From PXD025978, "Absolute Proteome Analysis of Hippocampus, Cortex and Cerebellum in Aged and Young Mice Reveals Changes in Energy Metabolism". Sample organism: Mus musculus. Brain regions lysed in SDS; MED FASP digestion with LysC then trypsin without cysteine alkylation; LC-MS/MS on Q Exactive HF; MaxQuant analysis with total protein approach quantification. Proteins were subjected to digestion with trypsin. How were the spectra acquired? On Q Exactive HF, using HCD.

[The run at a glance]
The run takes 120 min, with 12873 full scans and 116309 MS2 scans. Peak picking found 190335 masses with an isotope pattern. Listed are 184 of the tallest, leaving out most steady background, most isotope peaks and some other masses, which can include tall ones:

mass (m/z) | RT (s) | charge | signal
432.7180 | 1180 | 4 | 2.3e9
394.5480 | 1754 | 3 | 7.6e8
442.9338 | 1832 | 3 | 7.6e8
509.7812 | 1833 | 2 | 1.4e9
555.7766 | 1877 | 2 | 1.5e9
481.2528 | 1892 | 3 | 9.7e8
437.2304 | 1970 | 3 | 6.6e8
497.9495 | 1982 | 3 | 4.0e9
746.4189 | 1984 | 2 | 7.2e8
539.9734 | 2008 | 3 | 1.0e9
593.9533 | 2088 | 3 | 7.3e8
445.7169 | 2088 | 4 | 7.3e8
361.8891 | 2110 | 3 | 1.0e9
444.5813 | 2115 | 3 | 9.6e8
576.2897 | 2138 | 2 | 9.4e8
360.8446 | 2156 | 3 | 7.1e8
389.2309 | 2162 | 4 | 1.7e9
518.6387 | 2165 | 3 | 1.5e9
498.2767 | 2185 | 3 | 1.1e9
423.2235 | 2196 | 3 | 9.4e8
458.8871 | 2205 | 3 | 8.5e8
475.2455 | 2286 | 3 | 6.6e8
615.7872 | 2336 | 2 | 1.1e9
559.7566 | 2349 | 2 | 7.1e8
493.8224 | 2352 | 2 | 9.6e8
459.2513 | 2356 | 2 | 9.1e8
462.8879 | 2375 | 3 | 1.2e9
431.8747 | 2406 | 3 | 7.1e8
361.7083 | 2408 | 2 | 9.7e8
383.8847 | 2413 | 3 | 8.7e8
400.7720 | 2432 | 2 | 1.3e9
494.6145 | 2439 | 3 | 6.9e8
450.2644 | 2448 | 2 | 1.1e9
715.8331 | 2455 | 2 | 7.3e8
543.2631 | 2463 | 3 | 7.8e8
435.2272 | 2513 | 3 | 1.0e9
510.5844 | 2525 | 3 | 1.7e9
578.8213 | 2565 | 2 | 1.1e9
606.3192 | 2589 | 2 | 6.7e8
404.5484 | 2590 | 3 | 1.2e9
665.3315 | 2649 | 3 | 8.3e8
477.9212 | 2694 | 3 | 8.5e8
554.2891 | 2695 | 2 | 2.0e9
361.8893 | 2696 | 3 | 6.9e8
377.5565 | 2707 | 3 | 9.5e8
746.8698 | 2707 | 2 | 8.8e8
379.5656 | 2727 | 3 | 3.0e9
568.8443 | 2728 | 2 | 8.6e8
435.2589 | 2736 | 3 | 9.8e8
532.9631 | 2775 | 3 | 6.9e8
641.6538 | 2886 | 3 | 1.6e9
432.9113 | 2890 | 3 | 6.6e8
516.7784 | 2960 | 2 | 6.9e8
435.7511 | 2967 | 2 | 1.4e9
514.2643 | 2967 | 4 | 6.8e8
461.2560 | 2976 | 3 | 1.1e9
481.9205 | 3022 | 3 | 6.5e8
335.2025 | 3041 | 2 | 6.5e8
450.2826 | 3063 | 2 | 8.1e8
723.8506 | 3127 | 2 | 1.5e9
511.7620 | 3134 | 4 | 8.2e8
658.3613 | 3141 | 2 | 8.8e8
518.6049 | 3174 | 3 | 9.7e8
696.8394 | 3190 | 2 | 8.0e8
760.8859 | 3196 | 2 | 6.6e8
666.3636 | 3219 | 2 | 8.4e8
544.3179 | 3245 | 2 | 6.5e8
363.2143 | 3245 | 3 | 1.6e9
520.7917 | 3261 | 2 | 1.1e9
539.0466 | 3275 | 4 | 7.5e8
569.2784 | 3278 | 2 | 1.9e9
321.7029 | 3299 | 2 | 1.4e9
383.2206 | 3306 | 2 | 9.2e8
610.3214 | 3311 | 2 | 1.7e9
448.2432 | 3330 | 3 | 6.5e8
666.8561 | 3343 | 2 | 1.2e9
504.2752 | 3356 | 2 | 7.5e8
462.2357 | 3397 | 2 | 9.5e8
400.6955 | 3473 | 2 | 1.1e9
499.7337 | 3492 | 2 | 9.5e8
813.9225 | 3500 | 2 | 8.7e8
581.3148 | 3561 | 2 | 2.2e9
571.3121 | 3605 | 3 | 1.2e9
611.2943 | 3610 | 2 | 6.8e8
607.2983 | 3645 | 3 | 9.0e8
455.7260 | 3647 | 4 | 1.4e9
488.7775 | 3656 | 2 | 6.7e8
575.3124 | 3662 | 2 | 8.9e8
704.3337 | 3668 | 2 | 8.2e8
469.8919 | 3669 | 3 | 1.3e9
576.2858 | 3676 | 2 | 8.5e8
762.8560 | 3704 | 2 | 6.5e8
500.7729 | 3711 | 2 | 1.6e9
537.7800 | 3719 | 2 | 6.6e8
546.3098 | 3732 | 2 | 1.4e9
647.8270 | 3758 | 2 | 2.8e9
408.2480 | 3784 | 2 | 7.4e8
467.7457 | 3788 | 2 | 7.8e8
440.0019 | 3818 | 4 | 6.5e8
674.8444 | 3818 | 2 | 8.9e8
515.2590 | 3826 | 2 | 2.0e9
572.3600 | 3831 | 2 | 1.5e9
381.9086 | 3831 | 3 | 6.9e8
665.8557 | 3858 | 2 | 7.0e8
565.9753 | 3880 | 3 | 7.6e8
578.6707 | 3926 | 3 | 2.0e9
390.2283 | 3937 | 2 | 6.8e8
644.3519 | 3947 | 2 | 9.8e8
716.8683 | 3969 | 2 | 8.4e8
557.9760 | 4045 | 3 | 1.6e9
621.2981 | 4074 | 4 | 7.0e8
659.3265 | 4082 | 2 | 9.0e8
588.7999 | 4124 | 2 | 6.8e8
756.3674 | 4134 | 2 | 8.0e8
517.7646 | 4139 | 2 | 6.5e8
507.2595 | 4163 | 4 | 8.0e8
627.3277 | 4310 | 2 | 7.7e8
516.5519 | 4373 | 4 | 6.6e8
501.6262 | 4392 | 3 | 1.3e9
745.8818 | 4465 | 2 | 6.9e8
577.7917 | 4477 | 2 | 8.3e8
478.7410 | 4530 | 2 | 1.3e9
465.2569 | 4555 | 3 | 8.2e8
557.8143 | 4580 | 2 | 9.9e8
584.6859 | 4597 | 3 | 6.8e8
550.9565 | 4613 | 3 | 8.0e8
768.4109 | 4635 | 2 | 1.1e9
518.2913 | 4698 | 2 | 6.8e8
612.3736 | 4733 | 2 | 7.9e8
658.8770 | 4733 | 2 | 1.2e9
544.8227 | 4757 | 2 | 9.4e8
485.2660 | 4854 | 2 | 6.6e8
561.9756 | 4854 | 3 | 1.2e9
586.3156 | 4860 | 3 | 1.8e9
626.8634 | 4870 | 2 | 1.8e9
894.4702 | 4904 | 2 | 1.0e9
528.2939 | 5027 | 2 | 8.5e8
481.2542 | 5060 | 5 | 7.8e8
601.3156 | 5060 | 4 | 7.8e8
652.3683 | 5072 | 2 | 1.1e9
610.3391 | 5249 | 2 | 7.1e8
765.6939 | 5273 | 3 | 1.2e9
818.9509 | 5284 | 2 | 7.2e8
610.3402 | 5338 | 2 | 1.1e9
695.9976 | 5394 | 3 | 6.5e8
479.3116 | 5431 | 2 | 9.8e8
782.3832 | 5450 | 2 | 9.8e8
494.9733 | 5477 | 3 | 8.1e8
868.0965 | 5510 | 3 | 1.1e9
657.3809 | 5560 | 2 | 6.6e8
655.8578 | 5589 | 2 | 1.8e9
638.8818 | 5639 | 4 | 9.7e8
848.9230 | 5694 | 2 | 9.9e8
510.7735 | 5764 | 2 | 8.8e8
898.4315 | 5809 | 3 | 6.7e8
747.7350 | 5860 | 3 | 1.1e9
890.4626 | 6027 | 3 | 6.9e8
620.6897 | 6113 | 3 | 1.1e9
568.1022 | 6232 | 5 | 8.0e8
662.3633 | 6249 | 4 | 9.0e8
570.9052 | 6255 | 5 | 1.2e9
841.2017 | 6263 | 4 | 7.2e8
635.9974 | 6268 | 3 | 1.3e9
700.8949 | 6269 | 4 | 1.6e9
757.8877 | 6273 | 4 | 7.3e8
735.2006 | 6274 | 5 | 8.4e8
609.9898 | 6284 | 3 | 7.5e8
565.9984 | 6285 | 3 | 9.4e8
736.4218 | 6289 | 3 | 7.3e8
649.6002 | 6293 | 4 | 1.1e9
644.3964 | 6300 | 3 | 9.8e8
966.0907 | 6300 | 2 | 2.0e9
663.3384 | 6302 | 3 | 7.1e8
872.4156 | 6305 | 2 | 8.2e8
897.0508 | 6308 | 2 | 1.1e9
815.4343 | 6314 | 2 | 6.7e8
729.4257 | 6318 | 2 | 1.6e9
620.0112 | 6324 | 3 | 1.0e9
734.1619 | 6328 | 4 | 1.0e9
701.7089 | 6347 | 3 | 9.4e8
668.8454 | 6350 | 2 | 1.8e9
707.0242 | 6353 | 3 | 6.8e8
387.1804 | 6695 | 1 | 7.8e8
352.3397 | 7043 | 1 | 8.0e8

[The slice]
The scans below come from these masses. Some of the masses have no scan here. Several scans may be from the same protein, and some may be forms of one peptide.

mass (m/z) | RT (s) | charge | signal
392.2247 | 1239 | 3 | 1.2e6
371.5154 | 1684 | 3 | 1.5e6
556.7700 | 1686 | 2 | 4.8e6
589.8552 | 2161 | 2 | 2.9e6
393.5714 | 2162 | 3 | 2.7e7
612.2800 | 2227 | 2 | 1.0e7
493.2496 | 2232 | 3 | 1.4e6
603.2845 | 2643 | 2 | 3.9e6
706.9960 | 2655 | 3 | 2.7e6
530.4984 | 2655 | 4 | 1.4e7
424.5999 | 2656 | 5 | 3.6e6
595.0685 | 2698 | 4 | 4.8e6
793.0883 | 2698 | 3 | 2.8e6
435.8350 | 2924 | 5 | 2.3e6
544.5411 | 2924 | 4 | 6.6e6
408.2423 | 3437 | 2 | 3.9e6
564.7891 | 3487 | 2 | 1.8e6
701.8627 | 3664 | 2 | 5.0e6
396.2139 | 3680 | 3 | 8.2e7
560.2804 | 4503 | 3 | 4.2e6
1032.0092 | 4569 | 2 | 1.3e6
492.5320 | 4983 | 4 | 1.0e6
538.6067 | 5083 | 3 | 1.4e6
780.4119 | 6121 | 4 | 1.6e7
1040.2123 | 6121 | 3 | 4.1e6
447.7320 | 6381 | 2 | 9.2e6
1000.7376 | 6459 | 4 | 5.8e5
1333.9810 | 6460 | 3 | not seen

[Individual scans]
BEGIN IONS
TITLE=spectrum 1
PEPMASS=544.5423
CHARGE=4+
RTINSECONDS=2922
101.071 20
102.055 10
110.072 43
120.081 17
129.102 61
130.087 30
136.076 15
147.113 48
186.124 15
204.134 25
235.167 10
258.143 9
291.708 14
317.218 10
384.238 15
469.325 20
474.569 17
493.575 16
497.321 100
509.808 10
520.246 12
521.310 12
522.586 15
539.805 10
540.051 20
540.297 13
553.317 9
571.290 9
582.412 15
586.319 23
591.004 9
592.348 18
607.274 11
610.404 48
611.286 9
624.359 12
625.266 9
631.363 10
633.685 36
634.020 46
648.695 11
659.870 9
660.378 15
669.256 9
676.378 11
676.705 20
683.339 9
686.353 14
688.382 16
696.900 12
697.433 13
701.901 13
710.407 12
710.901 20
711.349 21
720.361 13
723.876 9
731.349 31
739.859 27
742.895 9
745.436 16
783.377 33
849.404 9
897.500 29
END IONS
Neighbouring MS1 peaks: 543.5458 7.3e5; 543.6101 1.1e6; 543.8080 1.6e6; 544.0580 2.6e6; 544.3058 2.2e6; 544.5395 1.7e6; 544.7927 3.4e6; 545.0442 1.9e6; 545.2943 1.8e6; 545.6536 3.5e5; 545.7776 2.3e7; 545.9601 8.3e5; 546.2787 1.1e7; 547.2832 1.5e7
Peptide call: GRVALLSGGGSGHEPAHAGFIGK
Match confidence: 99%
Alternatives: n/a
Protein: Triokinase/FMN cyclase (Tkfc, Q8VC30)
Peak identities: 102.055 (imm. E) | 110.072 (imm. H) | 120.081 (imm. F) | 129.102 (y1-H2O) | 130.087 (y1-NH3) | 147.113 (y1) | 186.124 (y2-H2O) | 204.134 (y2) | 258.143 (LSG internal) | 317.218 (y3) | 384.238 (b4) | 469.325 (a5) | 474.569 (y15^3+) | 493.575 (y16^3+) | 497.321 (b5) | 521.310 (y5) | 522.586 (y17^3+) | 571.290 (b19^3+) | 582.412 (a6) | 592.348 (y6) | 610.404 (b6) | 697.433 (b7) | 711.349 (y15^2+) | 723.876 (b16^2+) | 731.349 (y16-NH3^2+) | 739.859 (y16^2+) | 783.377 (y17^2+) | 897.500 (y9)

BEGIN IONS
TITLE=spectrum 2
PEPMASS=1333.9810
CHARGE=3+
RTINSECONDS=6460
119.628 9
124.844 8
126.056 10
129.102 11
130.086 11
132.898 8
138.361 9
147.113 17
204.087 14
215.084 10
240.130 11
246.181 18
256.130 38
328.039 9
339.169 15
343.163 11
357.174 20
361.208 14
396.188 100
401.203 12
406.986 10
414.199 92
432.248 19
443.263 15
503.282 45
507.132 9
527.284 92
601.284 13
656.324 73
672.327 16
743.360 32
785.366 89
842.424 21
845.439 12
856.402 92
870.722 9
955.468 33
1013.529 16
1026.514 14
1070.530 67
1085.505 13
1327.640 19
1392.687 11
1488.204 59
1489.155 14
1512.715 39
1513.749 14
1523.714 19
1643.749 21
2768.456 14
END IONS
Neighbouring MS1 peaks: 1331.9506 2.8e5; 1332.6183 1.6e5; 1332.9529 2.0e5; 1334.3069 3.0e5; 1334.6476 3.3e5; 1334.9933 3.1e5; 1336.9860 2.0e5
Peptide call: [+42.0106]-AAATGLEEAVAPMGALCGLVQDFVMGQQEGPADQVAADVK
Match confidence: 99%
Alternatives: n/a
Protein: MMS19 nucleotide excision repair protein homolog (Mms19, Q9D071)
Peak identities: 129.102 (y1-H2O) | 130.086 (y1-NH3) | 147.113 (y1) | 246.181 (y2) | 256.130 (b3) | 339.169 (b4-H2O) | 343.163 (VQD internal) | 357.174 (b4) | 361.208 (y3) | 396.188 (b5-H2O) | 401.203 (TGLE internal) | 414.199 (b5) | 432.248 (y4) | 503.282 (y5) | 527.284 (b6) | 656.324 (b7) | 785.366 (b8) | 845.439 (y8) | 856.402 (b9) | 955.468 (b10) | 1013.529 (y10) | 1026.514 (b11) | 1070.530 (y11) | 1327.640 (y13) | 1512.715 (y15) | 1643.749 (y16)

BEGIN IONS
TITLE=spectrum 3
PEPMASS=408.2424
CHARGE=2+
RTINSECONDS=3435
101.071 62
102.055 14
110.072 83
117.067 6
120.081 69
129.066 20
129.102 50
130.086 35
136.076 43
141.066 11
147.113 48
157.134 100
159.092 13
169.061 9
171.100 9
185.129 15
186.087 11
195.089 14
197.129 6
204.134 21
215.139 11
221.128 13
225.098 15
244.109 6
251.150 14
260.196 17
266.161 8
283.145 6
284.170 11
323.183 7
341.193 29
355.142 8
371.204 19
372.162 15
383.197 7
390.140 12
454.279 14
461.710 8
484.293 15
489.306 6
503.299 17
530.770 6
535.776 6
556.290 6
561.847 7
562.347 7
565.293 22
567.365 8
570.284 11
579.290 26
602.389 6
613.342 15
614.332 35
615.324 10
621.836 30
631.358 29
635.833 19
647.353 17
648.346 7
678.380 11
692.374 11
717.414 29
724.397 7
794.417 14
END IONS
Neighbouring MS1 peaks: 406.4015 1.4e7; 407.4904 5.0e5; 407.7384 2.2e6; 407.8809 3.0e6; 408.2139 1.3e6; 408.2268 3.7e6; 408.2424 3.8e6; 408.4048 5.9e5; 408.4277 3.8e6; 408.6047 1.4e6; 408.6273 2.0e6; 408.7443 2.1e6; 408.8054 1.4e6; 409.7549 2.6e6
Peptide call: AIQGWLK
Match confidence: 65%
Alternatives: n/a
Protein: Triokinase/FMN cyclase (Tkfc, Q8VC30), if the peptide is right
Peak identities: 101.071 (imm. Q) | 129.102 (y1-H2O) | 130.086 (y1-NH3) | 147.113 (y1) | 157.134 (a2) | 159.092 (imm. W) | 185.129 (b2) | 260.196 (y2) | 503.299 (y4) | 556.290 (b5) | 614.332 (y5-NH3) | 631.358 (y5)

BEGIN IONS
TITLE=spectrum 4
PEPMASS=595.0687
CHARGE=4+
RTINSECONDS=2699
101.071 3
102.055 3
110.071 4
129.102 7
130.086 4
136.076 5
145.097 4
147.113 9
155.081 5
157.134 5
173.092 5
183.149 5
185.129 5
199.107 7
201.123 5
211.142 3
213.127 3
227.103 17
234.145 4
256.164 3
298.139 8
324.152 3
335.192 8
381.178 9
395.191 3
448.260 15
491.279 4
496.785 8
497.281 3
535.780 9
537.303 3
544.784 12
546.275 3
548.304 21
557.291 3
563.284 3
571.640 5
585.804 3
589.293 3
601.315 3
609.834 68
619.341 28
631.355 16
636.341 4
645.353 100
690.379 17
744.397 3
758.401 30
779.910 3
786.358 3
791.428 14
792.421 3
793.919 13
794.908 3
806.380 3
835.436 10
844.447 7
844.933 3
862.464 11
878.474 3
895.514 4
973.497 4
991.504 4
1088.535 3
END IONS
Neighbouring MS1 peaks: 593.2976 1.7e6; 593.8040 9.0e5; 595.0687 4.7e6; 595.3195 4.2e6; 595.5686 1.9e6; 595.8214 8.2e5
Peptide call: RIRAAPTEPPEAPEATAAGGVTSK
Match confidence: 99%
Alternatives: n/a
Protein: Triokinase/FMN cyclase (Tkfc, Q8VC30)
Peak identities: 102.055 (imm. E) | 129.102 (y1-H2O) | 130.086 (y1-NH3) | 145.097 (AT-CO internal) | 147.113 (y1) | 155.081 (AT-H2O internal) | 173.092 (AT internal) | 199.107 (PT internal) | 201.123 (VT internal) | 227.103 (EP internal) | 234.145 (y2) | 256.164 (b7^3+) | 298.139 (PEA internal) | 335.192 (y3) | 395.191 (PPEA internal) | 448.260 (b8^2+) | 491.279 (y5) | 496.785 (b9^2+) | 535.780 (y12-H2O^2+) | 544.784 (y12^2+) | 548.304 (y6) | 601.315 (b11-NH3^2+) | 609.834 (b11^2+) | 619.341 (y7) | 636.341 (b12-H2O^2+) | 645.353 (b12^2+) | 690.379 (y8) | 758.401 (b14^2+) | 791.428 (y9) | 793.919 (b15^2+) | 835.436 (b16-H2O^2+) | 844.447 (b16^2+) | 862.464 (y10) | 895.514 (b8) | 973.497 (y11-H2O) | 991.504 (y11)

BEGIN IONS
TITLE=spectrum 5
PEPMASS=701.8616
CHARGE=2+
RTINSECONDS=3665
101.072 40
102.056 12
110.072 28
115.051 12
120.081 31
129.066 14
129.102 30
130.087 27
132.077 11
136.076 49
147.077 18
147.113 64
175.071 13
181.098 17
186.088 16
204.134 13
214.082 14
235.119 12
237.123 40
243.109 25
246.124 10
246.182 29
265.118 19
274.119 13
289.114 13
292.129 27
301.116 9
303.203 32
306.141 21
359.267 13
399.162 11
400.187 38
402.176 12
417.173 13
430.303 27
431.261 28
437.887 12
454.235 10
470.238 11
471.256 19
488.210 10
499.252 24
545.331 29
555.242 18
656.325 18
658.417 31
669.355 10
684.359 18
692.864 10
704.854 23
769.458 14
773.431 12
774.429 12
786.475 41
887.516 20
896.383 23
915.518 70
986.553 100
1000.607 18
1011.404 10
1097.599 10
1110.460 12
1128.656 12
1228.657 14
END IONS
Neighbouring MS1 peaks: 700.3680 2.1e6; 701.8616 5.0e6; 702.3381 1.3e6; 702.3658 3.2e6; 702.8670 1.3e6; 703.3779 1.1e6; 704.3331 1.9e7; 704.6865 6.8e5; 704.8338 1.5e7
Peptide call: SSGGQAEQLDALVK
Match confidence: 99%
Alternatives: n/a
Protein: Glutaredoxin-related protein 5, mitochondrial (Glrx5, Q80Y14)
Peak identities: 101.072 (imm. Q) | 102.056 (imm. E) | 115.051 (GG internal) | 129.102 (y1-H2O) | 130.087 (y1-NH3) | 147.077 (a2) | 147.113 (y1) | 175.071 (b2) | 186.088 (GQ internal) | 214.082 (b3-H2O) | 243.109 (GGQ internal) | 246.182 (y2) | 289.114 (b4) | 359.267 (y3) | 399.162 (b5-H2O) | 417.173 (b5) | 430.303 (y4) | 488.210 (b6) | 545.331 (y5) | 658.417 (y6) | 692.864 (precursor-H2O^2+) | 786.475 (y7) | 915.518 (y8) | 986.553 (y9) | 1228.657 (y12)

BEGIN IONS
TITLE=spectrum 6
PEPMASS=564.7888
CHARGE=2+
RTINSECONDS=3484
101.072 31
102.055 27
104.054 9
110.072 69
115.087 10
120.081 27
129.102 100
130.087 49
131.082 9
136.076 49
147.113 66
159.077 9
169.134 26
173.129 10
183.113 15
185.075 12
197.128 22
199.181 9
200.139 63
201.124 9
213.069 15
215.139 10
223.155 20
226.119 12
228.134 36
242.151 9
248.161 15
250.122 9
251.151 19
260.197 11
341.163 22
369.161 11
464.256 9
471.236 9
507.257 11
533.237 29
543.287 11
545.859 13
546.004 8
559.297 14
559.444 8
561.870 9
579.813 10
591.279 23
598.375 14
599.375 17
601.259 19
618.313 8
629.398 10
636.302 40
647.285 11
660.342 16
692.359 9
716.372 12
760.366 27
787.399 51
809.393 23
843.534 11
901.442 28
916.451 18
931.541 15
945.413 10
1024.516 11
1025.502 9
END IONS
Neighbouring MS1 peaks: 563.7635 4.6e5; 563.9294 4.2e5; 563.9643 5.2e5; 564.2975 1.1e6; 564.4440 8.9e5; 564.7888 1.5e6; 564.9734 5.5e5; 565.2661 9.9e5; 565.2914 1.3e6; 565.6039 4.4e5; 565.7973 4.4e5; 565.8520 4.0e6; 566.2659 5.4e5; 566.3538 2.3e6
Peptide call: NLNPVWEEK
Match confidence: 98%
Alternatives: n/a
Protein: Protein unc-13 homolog B (Unc13b, Q9Z1N9) (or a close relative)
Peak identities: 102.055 (imm. E) | 129.102 (y1-H2O) | 130.087 (y1-NH3) | 147.113 (y1) | 200.139 (a2) | 228.134 (b2) | 591.279 (y4) | 787.399 (y6) | 901.442 (y7)

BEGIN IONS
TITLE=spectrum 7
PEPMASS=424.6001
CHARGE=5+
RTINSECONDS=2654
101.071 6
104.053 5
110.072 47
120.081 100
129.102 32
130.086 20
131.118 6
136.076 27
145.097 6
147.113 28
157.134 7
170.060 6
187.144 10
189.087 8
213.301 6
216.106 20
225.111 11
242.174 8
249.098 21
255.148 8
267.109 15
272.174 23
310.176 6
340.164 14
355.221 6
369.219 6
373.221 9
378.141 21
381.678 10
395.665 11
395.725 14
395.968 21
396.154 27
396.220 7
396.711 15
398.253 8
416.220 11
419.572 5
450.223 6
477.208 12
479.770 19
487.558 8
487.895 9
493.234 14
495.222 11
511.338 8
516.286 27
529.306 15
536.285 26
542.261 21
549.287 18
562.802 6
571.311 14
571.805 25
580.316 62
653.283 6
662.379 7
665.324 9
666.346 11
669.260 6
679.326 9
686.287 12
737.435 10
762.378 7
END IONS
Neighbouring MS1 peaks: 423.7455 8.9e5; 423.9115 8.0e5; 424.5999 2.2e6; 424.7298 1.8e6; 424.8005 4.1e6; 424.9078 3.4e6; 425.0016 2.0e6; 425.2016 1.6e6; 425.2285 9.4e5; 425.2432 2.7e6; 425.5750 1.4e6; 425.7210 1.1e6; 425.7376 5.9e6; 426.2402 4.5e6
Peptide call: EHEVFQRDGNDLHMTYK
Match confidence: 99%
Alternatives: n/a
Protein: DnaJ homolog subfamily A member 2 (Dnaja2, Q9QYJ0)
Peak identities: 101.071 (imm. Q) | 104.053 (imm. M) | 110.072 (imm. H) | 120.081 (imm. F) | 129.102 (y1-H2O) | 130.086 (y1-NH3) | 136.076 (imm. Y) | 147.113 (y1) | 249.098 (b2-H2O) | 267.109 (b2) | 310.176 (y2) | 340.164 (y5^2+) | 378.141 (b3-H2O) | 396.154 (b3) | 396.711 (y6^2+) | 477.208 (b4-H2O) | 493.234 (y12^3+) | 495.222 (b4) | 542.261 (y4) | 679.326 (y5)
Looks chimeric with: LQRLPEYTPR, charge 3, m/z 424.91; its peaks: 272.174 (y2) | 373.221 (y3) | 398.253 (b3) | 511.338 (b4) | 536.285 (y4) | 665.324 (y5) | 737.435 (b6) | 762.378 (y6)

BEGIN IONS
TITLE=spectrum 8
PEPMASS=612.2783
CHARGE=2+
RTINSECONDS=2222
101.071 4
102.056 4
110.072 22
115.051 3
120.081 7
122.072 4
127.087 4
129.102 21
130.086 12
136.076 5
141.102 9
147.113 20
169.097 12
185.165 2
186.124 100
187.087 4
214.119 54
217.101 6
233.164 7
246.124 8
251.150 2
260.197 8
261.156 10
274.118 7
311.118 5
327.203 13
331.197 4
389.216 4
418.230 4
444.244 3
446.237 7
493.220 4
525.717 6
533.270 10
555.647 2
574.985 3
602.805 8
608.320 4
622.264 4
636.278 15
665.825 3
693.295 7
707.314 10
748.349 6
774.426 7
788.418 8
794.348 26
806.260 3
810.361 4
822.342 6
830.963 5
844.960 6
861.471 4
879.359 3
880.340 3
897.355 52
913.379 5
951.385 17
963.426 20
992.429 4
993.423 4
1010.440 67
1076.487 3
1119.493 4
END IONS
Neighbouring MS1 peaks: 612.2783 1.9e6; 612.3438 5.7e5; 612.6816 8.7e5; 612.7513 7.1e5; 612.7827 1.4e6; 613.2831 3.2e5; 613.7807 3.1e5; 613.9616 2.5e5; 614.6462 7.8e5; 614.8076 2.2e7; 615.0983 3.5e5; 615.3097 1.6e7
Peptide call: NVLCSACSGQGGK
Match confidence: 99%
Alternatives: n/a
Protein: DnaJ homolog subfamily A member 2 (Dnaja2, Q9QYJ0)
Peak identities: 101.071 (imm. Q) | 115.051 (GG internal) | 129.102 (y1-H2O) | 130.086 (y1-NH3) | 147.113 (y1) | 186.124 (a2) | 214.119 (b2) | 217.101 (LC internal) | 261.156 (y3) | 327.203 (b3) | 389.216 (y4) | 446.237 (y5) | 533.270 (y6) | 636.278 (y7) | 707.314 (y8) | 794.348 (y9) | 897.355 (y10) | 992.429 (y11-H2O) | 1010.440 (y11)
Looks chimeric with: SWEEAESQCR, charge 2, m/z 612.75; its peaks: 274.118 (b2) | 493.220 (y4) | 622.264 (y5) | 693.295 (y6) | 822.342 (y7) | 951.385 (y8)

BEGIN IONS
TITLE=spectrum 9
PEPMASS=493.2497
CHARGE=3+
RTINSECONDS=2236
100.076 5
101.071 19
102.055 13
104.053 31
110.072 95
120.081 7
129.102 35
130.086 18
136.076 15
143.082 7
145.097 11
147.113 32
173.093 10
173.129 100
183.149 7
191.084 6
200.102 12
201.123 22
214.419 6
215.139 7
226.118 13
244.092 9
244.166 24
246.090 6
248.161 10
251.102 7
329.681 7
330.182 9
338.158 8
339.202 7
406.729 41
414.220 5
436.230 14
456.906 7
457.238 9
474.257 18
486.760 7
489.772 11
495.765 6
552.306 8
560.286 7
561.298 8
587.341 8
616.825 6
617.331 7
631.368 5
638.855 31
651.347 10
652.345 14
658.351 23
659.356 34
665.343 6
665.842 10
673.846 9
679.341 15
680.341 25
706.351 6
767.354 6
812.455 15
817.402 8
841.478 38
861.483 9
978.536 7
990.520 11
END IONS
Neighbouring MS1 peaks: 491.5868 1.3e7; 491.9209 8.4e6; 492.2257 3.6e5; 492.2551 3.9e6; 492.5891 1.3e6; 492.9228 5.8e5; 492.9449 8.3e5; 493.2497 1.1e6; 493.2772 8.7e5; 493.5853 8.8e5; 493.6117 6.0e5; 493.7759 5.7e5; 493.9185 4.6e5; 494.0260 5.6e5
Peptide call: MNELETEQRLSK
Match confidence: 99%
Alternatives: n/a
Protein: Protein Hook homolog 1 (Hook1, Q8BIL5)
Peak identities: 101.071 (imm. Q) | 102.055 (imm. E) | 104.053 (imm. M) | 129.102 (y1-H2O) | 130.086 (y1-NH3) | 147.113 (y1) | 246.090 (b2) | 486.760 (y8-H2O^2+) | 495.765 (y8^2+) | 552.306 (y9^2+) | 616.825 (y10^2+) | 617.331 (y10^2+ M+1) | 665.343 (y11-NH3^2+) | 665.842 (y11-NH3^2+ M+1) | 673.846 (y11^2+) | 861.483 (y7) | 990.520 (y8)

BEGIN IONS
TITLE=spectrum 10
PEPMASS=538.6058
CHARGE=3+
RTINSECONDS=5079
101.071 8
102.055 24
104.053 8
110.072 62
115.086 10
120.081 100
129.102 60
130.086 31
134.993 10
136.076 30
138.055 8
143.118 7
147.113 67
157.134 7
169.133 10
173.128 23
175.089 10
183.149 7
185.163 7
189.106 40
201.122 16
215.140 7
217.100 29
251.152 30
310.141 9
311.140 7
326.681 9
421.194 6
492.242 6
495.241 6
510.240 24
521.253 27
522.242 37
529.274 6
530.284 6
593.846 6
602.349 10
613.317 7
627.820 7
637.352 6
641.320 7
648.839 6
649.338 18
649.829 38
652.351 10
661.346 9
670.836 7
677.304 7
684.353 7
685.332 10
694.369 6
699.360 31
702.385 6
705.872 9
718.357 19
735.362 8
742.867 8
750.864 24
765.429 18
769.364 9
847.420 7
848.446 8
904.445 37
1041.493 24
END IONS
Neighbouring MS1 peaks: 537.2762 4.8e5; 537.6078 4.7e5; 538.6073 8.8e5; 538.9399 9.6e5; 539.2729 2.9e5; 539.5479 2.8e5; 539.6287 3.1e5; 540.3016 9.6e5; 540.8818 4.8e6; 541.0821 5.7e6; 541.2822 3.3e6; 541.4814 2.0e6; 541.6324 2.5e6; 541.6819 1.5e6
Peptide call: LCVGSLHWLEEAEK
Match confidence: 99%
Alternatives: n/a
Protein: Tetratricopeptide repeat protein 7B (Ttc7b, E9Q6P5)
Peak identities: 102.055 (imm. E) | 110.072 (imm. H) | 129.102 (y1-H2O) | 130.086 (y1-NH3) | 147.113 (y1) | 189.106 (a2) | 217.100 (b2) | 521.253 (y8^2+) | 641.320 (y11-NH3^2+) | 649.829 (y11^2+) | 699.360 (y12^2+) | 718.357 (y6) | 750.864 (y13^2+) | 904.445 (y7) | 1041.493 (y8)

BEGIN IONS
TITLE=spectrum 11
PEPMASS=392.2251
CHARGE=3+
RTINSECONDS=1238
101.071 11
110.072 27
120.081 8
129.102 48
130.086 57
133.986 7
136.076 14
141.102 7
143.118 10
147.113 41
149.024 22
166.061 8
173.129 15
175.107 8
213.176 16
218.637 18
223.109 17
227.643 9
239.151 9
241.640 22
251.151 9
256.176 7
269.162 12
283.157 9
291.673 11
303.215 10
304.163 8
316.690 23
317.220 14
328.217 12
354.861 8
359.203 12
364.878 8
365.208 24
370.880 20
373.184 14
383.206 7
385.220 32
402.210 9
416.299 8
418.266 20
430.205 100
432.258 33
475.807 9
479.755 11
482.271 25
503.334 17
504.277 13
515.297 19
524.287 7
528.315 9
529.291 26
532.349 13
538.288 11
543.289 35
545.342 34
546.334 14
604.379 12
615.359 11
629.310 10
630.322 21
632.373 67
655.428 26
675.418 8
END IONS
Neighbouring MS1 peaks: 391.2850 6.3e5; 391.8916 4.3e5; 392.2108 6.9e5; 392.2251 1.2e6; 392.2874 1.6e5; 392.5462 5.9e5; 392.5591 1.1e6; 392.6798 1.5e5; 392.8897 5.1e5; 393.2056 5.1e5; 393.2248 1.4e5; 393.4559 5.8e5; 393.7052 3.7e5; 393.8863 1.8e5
Peptide call: RSEGLSLERK
Match confidence: 99%
Alternatives: n/a
Protein: Hepatoma-derived growth factor-related protein 2 (Hdgfl2, Q3UMU9)
Peak identities: 129.102 (y1-H2O) | 130.086 (y1-NH3) | 147.113 (y1) | 303.215 (y2) | 316.690 (y5^2+) | 373.184 (b3) | 402.210 (a4) | 430.205 (b4) | 432.258 (y3) | 515.297 (a5) | 528.315 (y4-NH3) | 543.289 (b5) | 545.342 (y4) | 630.322 (b6) | 632.373 (y5)
Looks chimeric with: LHSYATSIRK, charge 3, m/z 392.56; its peaks: 251.151 (b2) | 416.299 (y3) | 503.334 (y4) | 604.379 (y5) | 675.418 (y6)

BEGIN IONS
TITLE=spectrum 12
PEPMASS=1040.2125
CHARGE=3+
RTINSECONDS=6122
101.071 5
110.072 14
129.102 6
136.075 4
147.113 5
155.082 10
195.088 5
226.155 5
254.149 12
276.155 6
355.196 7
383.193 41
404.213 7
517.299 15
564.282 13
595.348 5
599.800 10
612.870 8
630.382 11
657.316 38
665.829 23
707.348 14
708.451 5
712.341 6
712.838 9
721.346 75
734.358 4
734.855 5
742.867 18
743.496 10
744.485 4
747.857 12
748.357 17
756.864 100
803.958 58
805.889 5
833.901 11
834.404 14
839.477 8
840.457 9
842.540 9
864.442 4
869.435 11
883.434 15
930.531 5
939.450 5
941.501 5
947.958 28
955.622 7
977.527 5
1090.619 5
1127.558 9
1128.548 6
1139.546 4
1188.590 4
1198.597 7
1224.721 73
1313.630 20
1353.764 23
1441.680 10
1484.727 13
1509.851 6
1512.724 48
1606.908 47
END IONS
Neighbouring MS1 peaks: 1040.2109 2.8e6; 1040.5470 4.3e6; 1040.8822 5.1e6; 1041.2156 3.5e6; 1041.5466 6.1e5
Peptide call: HGQRITFTGEADQAPGVEPGDIVLLLQEK
Match confidence: 99%
Alternatives: n/a
Protein: DnaJ homolog subfamily A member 2 (Dnaja2, Q9QYJ0)
Peak identities: 101.071 (imm. Q) | 110.072 (imm. H) | 129.102 (y1-H2O) | 147.113 (y1) | 155.082 (PG internal) | 195.088 (b2) | 254.149 (PGV internal) | 276.155 (y2) | 383.193 (PGVE internal) | 404.213 (y3) | 517.299 (y4) | 564.282 (b10^2+) | 595.348 (PGDIVL internal) | 599.800 (b11^2+) | 612.870 (y11^2+) | 630.382 (y5) | 657.316 (b12^2+) | 712.341 (b13-H2O^2+) | 712.838 (b13-NH3^2+) | 721.346 (b13^2+) | 747.857 (b14-H2O^2+) | 748.357 (b14-NH3^2+) | 756.864 (b14^2+) | 803.958 (y15^2+) | 833.901 (b16^2+) | 834.404 (b16^2+ M+1) | 839.477 (y16^2+) | 840.457 (b7) | 842.540 (y7) | 883.434 (b17^2+) | 939.450 (b18-NH3^2+) | 941.501 (b8) | 947.958 (b18^2+) | 955.622 (y8) | 1127.558 (b10) | 1188.590 (b23^2+) | 1198.597 (b11) | 1224.721 (y11) | 1313.630 (b12) | 1353.764 (y12) | 1441.680 (b13) | 1484.727 (a14) | 1509.851 (y14) | 1512.724 (b14) | 1606.908 (y15)

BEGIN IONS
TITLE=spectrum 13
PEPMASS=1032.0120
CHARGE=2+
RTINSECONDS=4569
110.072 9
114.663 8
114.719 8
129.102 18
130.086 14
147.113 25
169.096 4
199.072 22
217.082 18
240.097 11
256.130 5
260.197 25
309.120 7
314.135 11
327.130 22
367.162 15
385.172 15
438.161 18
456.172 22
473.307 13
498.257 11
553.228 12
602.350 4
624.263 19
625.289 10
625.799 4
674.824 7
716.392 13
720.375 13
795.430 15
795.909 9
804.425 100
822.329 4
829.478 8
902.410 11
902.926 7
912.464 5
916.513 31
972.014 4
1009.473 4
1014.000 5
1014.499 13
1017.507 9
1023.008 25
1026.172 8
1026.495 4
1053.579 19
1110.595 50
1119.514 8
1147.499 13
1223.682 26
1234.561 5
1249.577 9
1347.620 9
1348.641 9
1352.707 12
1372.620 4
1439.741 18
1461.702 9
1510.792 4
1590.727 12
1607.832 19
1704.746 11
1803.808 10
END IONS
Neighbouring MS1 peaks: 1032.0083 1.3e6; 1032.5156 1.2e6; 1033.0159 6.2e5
Peptide call: no confident match

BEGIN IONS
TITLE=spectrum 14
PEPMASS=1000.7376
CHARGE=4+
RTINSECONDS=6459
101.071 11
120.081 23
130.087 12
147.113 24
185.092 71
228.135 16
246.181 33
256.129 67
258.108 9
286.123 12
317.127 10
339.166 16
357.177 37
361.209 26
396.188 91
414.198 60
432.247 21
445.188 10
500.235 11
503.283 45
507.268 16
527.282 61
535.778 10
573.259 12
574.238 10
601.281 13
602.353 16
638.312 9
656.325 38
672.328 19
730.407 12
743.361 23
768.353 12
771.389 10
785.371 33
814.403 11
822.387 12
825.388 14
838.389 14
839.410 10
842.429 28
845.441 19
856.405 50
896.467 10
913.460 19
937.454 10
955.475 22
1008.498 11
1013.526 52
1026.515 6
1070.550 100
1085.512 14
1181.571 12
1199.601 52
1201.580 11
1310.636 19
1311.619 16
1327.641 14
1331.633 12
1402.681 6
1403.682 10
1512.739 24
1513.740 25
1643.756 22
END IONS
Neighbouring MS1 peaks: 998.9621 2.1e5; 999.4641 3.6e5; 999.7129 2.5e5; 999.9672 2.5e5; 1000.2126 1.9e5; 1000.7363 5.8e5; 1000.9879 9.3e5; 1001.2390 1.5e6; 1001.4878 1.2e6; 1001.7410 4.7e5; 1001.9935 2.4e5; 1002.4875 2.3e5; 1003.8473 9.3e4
Same neutral mass as scan 2, at another charge and at about the same time. The peaks in common include that scan's y4, y5, y8, y10, y11, y13, y15 and y16.
Peptide call: [+42.0106]-AAATGLEEAVAPMGALCGLVQDFVMGQQEGPADQVAADVK
Match confidence: 99%
Alternatives: n/a
Protein: MMS19 nucleotide excision repair protein homolog (Mms19, Q9D071)
Peak identities: 101.071 (imm. Q) | 120.081 (imm. F) | 130.087 (y1-NH3) | 147.113 (y1) | 185.092 (b2) | 228.135 (a3) | 246.181 (y2) | 256.129 (b3) | 258.108 (QE internal) | 286.123 (PMG internal) | 317.127 (MGQ internal) | 339.166 (b4-H2O) | 357.177 (b4) | 361.209 (y3) | 396.188 (b5-H2O) | 414.198 (b5) | 432.247 (y4) | 445.188 (MGQQ internal) | 503.283 (y5) | 507.268 (y10^2+) | 527.282 (b6) | 535.778 (y11^2+) | 602.353 (y6) | 638.312 (b7-H2O) | 656.325 (b7) | 730.407 (y7) | 785.371 (b8) | 822.387 (y16^2+) | 838.389 (b9-H2O) | 845.441 (y8) | 856.405 (b9) | 937.454 (b10-H2O) | 955.475 (b10) | 1008.498 (b11-H2O) | 1013.526 (y10) | 1026.515 (b11) | 1070.550 (y11) | 1181.571 (y12-H2O) | 1199.601 (y12) | 1201.580 (y23^2+) | 1310.636 (y13-NH3) | 1311.619 (b14) | 1327.641 (y13) | 1512.739 (y15) | 1513.740 (y15 M+1) | 1643.756 (y16)

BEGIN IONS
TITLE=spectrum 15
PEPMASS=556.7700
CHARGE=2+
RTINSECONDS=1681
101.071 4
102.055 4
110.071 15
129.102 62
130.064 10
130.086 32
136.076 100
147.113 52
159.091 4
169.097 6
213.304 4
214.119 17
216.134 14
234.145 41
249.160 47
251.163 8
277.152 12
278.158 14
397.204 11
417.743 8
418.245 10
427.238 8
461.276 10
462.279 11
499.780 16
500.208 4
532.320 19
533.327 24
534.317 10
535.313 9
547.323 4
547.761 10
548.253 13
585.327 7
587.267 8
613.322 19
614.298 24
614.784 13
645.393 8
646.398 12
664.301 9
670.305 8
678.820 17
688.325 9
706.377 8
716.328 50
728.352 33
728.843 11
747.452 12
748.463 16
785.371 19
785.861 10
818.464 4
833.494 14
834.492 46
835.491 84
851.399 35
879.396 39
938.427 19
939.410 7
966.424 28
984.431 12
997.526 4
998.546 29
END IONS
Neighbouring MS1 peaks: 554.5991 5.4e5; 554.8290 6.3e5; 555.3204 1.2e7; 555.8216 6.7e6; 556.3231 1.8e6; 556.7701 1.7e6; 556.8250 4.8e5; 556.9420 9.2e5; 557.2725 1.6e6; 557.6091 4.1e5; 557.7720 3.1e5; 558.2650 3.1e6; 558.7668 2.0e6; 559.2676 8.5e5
Peptide call: RAQAWCYSK
Match confidence: 99%
Alternatives: n/a
Protein: Ras-related protein Rab-7a (Rab7a, P51150)
Peak identities: 101.071 (imm. Q) | 129.102 (y1-H2O) | 130.086 (y1-NH3) | 136.076 (imm. Y) | 147.113 (y1) | 159.091 (imm. W) | 216.134 (y2-H2O) | 234.145 (y2) | 397.204 (y3) | 427.238 (b4) | 500.208 (y4) | 547.761 (precursor-H2O^2+) | 548.253 (precursor-NH3^2+) | 585.327 (a5) | 613.322 (b5) | 716.328 (b6) | 851.399 (a7) | 879.396 (b7) | 938.427 (y8-H2O) | 939.410 (y8-NH3) | 966.424 (b8)

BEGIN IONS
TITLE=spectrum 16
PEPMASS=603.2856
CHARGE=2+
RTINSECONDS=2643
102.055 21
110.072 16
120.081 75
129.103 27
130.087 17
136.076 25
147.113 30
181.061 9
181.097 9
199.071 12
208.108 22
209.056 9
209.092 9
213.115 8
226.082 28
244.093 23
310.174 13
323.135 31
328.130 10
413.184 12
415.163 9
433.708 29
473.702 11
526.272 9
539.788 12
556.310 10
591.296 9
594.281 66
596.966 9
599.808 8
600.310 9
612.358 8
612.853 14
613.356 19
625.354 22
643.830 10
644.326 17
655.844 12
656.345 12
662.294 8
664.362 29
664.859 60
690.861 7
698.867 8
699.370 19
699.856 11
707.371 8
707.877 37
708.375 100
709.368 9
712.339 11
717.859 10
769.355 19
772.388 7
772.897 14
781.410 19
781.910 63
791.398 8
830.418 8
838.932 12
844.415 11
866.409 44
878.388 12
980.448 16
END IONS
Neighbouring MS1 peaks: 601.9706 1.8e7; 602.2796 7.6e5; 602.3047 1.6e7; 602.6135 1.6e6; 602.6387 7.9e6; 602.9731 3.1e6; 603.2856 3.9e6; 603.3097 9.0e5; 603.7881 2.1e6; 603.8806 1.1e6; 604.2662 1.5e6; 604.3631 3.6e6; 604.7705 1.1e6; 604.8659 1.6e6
Peptide call: QPNPGGELCYK
Match confidence: 99%
Alternatives: n/a
Protein: Tubulin--tyrosine ligase-like protein 12 (Ttll12, Q3UDE2)
Peak identities: 102.055 (imm. E) | 129.103 (y1-H2O) | 130.087 (y1-NH3) | 136.076 (imm. Y) | 147.113 (y1) | 208.108 (b2-H2O) | 209.092 (b2-NH3) | 226.082 (GGE-H2O internal) | 244.093 (GGE internal) | 310.174 (y2) | 323.135 (b3-NH3) | 413.184 (y3) | 433.708 (y8^2+) | 526.272 (y4) | 594.281 (precursor-H2O^2+) | 662.294 (b7-H2O) | 712.339 (y6) | 769.355 (y7) | 866.409 (y8) | 878.388 (b9-H2O) | 980.448 (y9)

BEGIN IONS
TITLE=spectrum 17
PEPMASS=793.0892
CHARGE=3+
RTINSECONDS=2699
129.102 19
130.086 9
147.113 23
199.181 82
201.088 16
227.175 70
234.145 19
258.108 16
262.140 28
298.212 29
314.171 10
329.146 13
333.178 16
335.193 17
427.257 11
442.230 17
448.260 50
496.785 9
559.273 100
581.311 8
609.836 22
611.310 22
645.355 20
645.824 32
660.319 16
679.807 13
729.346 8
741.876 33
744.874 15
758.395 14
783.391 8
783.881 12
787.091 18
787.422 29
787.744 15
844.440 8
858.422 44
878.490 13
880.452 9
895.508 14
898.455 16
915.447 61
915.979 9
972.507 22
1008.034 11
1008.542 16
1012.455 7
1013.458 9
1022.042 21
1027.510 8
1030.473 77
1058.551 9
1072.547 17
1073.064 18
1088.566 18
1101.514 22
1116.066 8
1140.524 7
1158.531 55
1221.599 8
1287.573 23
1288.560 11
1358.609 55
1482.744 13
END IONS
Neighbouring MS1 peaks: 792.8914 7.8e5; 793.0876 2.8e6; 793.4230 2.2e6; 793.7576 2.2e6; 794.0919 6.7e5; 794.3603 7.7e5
Same neutral mass as scan 4, in a different charge state and at about the same time. The peaks in common include that scan's b9^2+, b11^2+, b12^2+, b14^2+, b16^2+, y1, y2 and y3.
Peptide call: RIRAAPTEPPEAPEATAAGGVTSK
Match confidence: 90%
Alternatives: n/a
Protein: Triokinase/FMN cyclase (Tkfc, Q8VC30)
Peak identities: 129.102 (y1-H2O) | 130.086 (y1-NH3) | 147.113 (y1) | 234.145 (y2) | 335.193 (y3) | 448.260 (b8^2+) | 496.785 (b9^2+) | 609.836 (b11^2+) | 645.355 (b12^2+) | 741.876 (y16^2+) | 758.395 (b14^2+) | 787.091 (precursor-H2O^3+) | 787.422 (precursor-NH3^3+) | 844.440 (b16^2+) | 878.490 (b8-NH3) | 895.508 (b8) | 972.507 (b20^2+) | 1022.042 (b21^2+) | 1072.547 (b22^2+) | 1088.566 (y12) | 1116.066 (b23^2+) | 1482.744 (y16)

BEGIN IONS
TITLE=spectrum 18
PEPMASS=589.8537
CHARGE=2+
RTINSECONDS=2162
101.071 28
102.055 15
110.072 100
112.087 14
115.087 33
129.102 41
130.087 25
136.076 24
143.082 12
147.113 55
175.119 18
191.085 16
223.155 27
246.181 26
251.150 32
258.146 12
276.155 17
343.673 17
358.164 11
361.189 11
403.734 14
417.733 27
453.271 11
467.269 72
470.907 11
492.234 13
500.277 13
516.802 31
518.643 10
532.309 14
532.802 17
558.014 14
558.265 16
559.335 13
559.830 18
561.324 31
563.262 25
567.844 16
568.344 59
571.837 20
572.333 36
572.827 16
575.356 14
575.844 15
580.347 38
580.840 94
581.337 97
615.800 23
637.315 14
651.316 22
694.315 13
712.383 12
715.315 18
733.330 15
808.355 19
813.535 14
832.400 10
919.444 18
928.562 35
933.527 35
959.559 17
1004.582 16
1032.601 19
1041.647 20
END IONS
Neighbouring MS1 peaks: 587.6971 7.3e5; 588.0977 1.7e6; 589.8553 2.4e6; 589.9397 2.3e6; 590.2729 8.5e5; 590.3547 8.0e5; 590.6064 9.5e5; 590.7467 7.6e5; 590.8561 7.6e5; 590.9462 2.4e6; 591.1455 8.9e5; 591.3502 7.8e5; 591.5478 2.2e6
Peptide call: HLDARQIVVK
Match confidence: 99%
Alternatives: n/a
Protein: DnaJ homolog subfamily A member 2 (Dnaja2, Q9QYJ0)
Peak identities: 101.071 (imm. Q) | 110.072 (imm. H) | 112.087 (imm. R-NH3) | 129.102 (y1-H2O) | 130.087 (y1-NH3) | 147.113 (y1) | 223.155 (a2) | 246.181 (y2) | 251.150 (b2) | 361.189 (b6^2+) | 417.733 (b7^2+) | 467.269 (b8^2+) | 516.802 (b9^2+) | 580.840 (precursor-H2O^2+) | 581.337 (precursor-NH3^2+) | 813.535 (y7) | 928.562 (y8) | 933.527 (b8) | 1032.601 (b9) | 1041.647 (y9)

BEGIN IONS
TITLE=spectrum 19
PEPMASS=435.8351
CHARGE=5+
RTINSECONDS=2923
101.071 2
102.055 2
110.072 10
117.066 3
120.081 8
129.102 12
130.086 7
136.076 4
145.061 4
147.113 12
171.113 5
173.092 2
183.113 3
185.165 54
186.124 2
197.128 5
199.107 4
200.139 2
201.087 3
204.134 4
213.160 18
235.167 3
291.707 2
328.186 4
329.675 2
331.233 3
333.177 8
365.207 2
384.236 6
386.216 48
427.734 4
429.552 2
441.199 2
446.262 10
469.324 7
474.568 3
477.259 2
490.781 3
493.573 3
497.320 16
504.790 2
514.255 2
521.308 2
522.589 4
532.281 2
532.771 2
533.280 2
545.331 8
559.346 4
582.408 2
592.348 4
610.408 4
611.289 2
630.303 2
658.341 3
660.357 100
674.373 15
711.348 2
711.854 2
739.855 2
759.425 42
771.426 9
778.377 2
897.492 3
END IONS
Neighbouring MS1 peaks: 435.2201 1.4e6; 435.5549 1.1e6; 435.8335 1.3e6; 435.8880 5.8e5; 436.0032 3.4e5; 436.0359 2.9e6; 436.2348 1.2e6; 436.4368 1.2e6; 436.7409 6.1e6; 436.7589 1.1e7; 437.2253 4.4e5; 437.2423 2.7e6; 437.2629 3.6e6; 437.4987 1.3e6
Same neutral mass as scan 1, in a different charge state and at about the same time. Recurring here: scan 1's y5, y6, y9, y15^2+, y15^3+, y16^2+, y16^3+ and y17^3+.
Peptide call: GRVALLSGGGSGHEPAHAGFIGK
Match confidence: 99%
Alternatives: n/a
Protein: Triokinase/FMN cyclase (Tkfc, Q8VC30)
Peak identities: 102.055 (imm. E) | 110.072 (imm. H) | 120.081 (imm. F) | 129.102 (y1-H2O) | 130.086 (y1-NH3) | 147.113 (y1) | 186.124 (y2-H2O) | 204.134 (y2) | 365.207 (y7^2+) | 384.236 (b4) | 469.324 (a5) | 474.568 (y15^3+) | 493.573 (y16^3+) | 497.320 (b5) | 521.308 (y5) | 522.589 (y17^3+) | 582.408 (a6) | 592.348 (y6) | 610.408 (b6) | 711.348 (y15^2+) | 711.854 (y15^2+ M+1) | 739.855 (y16^2+) | 897.492 (y9)

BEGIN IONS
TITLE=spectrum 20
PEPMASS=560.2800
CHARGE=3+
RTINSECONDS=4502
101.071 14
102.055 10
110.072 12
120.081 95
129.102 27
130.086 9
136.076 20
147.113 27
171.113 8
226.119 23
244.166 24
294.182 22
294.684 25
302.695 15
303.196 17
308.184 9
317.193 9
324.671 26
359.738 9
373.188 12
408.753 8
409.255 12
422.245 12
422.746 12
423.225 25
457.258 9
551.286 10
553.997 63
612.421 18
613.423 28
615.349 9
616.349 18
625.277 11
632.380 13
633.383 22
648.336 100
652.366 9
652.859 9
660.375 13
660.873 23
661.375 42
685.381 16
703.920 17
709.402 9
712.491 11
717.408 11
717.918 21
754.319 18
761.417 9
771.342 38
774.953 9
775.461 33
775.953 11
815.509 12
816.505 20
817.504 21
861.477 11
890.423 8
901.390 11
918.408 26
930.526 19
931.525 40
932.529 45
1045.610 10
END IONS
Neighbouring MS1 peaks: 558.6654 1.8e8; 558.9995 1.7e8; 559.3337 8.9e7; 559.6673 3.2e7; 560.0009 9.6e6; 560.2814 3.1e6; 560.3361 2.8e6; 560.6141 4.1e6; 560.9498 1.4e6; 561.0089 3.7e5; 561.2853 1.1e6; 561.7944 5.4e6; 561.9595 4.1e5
Peptide call: QVHYNEFIPQFEK
Match confidence: 98%
Alternatives: n/a
Protein: Tubulin--tyrosine ligase-like protein 12 (Ttll12, Q3UDE2)
Peak identities: 101.071 (a1) | 102.055 (imm. E) | 110.072 (imm. H) | 120.081 (imm. F) | 129.102 (y1-H2O) | 130.086 (y1-NH3) | 136.076 (imm. Y) | 147.113 (y1) | 324.671 (y5^2+) | 373.188 (PQF internal) | 423.225 (y3) | 551.286 (y4) | 625.277 (b5-NH3) | 648.336 (y5) | 754.319 (b6-NH3) | 761.417 (y6) | 771.342 (b6) | 890.423 (a7) | 901.390 (b7-NH3) | 918.408 (b7)

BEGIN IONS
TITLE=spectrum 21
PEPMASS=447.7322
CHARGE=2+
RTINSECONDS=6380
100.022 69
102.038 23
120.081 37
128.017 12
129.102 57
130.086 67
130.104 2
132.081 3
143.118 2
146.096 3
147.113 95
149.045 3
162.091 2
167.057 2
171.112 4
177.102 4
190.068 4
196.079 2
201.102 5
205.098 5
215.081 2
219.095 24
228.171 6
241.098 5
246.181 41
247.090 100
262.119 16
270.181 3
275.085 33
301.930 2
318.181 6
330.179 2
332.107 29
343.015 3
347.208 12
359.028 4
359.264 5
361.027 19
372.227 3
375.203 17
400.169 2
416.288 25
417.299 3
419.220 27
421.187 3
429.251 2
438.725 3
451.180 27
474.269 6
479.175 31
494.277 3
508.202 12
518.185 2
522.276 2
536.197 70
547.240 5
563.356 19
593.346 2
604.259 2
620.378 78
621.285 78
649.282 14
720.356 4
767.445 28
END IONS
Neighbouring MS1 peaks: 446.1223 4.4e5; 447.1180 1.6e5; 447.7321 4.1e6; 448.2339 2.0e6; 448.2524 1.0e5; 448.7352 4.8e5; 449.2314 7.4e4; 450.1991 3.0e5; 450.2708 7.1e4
Peptide call: unknown

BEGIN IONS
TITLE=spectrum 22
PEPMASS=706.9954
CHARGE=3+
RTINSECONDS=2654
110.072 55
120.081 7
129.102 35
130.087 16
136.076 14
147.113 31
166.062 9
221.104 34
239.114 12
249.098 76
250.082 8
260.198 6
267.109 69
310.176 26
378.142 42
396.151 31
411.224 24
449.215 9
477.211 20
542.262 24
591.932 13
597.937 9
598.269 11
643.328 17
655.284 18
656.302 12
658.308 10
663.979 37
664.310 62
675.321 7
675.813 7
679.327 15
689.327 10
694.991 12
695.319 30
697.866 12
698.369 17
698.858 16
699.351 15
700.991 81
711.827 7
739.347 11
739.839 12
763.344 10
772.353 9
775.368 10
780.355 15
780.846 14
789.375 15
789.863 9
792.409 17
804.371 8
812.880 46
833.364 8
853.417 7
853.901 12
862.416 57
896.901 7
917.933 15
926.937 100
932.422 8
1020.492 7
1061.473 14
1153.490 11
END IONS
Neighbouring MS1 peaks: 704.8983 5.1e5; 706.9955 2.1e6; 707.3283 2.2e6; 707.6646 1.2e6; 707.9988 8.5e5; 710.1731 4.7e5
Same neutral mass as scan 7, in a different charge state and at about the same time. Shared peaks include scan 7's b2, b3, y1, y2, y4 and y5.
Peptide call: EHEVFQRDGNDLHMTYK
Match confidence: 99%
Alternatives: n/a
Protein: DnaJ homolog subfamily A member 2 (Dnaja2, Q9QYJ0)
Peak identities: 110.072 (imm. H) | 120.081 (imm. F) | 129.102 (y1-H2O) | 130.087 (y1-NH3) | 136.076 (imm. Y) | 147.113 (y1) | 239.114 (a2) | 249.098 (b2-H2O) | 267.109 (b2) | 310.176 (y2) | 378.142 (b3-H2O) | 396.151 (b3) | 411.224 (y3) | 477.211 (b4-H2O) | 542.262 (y4) | 655.284 (b11-H2O^2+) | 663.979 (y16^3+) | 664.310 (y16^3+ M+1) | 675.321 (y11^2+) | 679.327 (y5) | 700.991 (precursor-H2O^3+) | 711.827 (b12-H2O^2+) | 739.347 (y12^2+) | 780.355 (b13-H2O^2+) | 780.846 (b13-NH3^2+) | 792.409 (y6) | 804.371 (y13-NH3^2+) | 812.880 (y13^2+) | 853.417 (y14-H2O^2+) | 853.901 (y14-NH3^2+) | 862.416 (y14^2+) | 917.933 (y15-H2O^2+) | 926.937 (y15^2+) | 1061.473 (y9-NH3)

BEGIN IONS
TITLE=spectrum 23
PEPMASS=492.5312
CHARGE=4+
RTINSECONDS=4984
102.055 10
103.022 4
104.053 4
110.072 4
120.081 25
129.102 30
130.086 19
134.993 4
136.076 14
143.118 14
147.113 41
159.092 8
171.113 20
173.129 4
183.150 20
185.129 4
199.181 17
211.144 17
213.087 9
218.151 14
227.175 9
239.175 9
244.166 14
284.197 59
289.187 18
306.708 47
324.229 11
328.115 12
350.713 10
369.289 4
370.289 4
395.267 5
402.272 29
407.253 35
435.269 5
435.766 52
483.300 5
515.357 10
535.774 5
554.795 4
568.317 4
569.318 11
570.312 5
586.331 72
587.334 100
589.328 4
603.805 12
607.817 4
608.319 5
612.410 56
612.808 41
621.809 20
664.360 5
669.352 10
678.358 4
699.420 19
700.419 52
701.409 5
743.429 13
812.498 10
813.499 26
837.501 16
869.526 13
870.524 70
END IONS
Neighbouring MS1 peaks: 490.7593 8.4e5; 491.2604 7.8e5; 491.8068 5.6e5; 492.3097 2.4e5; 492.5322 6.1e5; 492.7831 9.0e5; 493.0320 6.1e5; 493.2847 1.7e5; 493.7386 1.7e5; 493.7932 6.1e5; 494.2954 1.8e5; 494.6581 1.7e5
Peptide call: ECIRLKPDDATIPLLAAK
Match confidence: 99%
Alternatives: n/a
Protein: Tetratricopeptide repeat protein 7B (Ttc7b, E9Q6P5)
Peak identities: 102.055 (a1) | 129.102 (y1-H2O) | 130.086 (y1-NH3) | 147.113 (y1) | 218.151 (y2) | 289.187 (y3) | 306.708 (y6^2+) | 324.229 (IPL internal) | 328.115 (PDD internal) | 395.267 (PLLA internal) | 402.272 (y4) | 515.357 (y5) | 535.774 (b9^2+) | 612.410 (y6) | 612.808 (b11-H2O^2+) | 621.809 (b11^2+) | 669.352 (b12-H2O^2+) | 678.358 (b12^2+) | 743.429 (b6)

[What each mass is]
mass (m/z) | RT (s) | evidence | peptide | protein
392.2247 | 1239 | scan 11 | RSEGLSLERK | Hdgfl2
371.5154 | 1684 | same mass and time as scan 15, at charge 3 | RAQAWCYSK | Rab7a
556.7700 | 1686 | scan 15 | RAQAWCYSK | Rab7a
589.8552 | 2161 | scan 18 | HLDARQIVVK | Dnaja2
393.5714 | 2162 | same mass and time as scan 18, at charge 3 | HLDARQIVVK | Dnaja2
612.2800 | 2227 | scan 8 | NVLCSACSGQGGK | Dnaja2
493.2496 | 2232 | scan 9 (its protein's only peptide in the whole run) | MNELETEQRLSK | Hook1 (rests on one peptide)
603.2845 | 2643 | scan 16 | QPNPGGELCYK | Ttll12
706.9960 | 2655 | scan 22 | EHEVFQRDGNDLHMTYK | Dnaja2
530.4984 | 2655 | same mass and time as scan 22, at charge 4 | EHEVFQRDGNDLHMTYK | Dnaja2
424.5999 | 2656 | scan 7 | EHEVFQRDGNDLHMTYK | Dnaja2
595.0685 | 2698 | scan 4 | RIRAAPTEPPEAPEATAAGGVTSK | Tkfc
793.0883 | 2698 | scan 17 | RIRAAPTEPPEAPEATAAGGVTSK | Tkfc
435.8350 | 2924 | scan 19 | GRVALLSGGGSGHEPAHAGFIGK | Tkfc
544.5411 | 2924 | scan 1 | GRVALLSGGGSGHEPAHAGFIGK | Tkfc
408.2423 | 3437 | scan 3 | AIQGWLK (uncertain) | Tkfc, if the peptide is right
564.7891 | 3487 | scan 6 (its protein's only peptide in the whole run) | NLNPVWEEK | Unc13b (or a close relative) (rests on one peptide)
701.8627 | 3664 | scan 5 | SSGGQAEQLDALVK | Glrx5
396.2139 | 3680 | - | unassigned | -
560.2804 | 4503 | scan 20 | QVHYNEFIPQFEK | Ttll12
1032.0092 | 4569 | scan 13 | unassigned | -
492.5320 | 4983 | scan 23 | ECIRLKPDDATIPLLAAK | Ttc7b
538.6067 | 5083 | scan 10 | LCVGSLHWLEEAEK | Ttc7b
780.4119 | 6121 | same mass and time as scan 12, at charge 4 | HGQRITFTGEADQAPGVEPGDIVLLLQEK | Dnaja2
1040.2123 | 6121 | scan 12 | HGQRITFTGEADQAPGVEPGDIVLLLQEK | Dnaja2
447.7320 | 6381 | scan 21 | unassigned | -
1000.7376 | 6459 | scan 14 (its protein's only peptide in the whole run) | [+42.0106]-AAATGLEEAVAPMGALCGLVQDFVMGQQEGPADQVAADVK | Mms19 (rests on one peptide)
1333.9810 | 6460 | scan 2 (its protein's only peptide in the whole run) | [+42.0106]-AAATGLEEAVAPMGALCGLVQDFVMGQQEGPADQVAADVK | Mms19 (rests on one peptide)

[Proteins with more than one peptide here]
- Scans 1, 4, 17 and 19: 2 peptides of Triokinase/FMN cyclase (Tkfc, Q8VC30). These scans cover residues 47-69 and 349-372 of its 578 residues. Scan 3 may belong here too.
- Scans 7, 8, 12, 18 and 22: 4 peptides of DnaJ homolog subfamily A member 2 (Dnaja2, Q9QYJ0). These scans cover residues 140-152, 227-272 and 288-297 of its 412 residues.
- Scans 10 and 23: 2 peptides of Tetratricopeptide repeat protein 7B (Ttc7b, E9Q6P5). These scans cover residues 422-453 of its 843 residues.
- Scans 16 and 20: 2 peptides of Tubulin--tyrosine ligase-like protein 12 (Ttll12, Q3UDE2). These scans cover residues 85-95 and 520-532 of its 639 residues.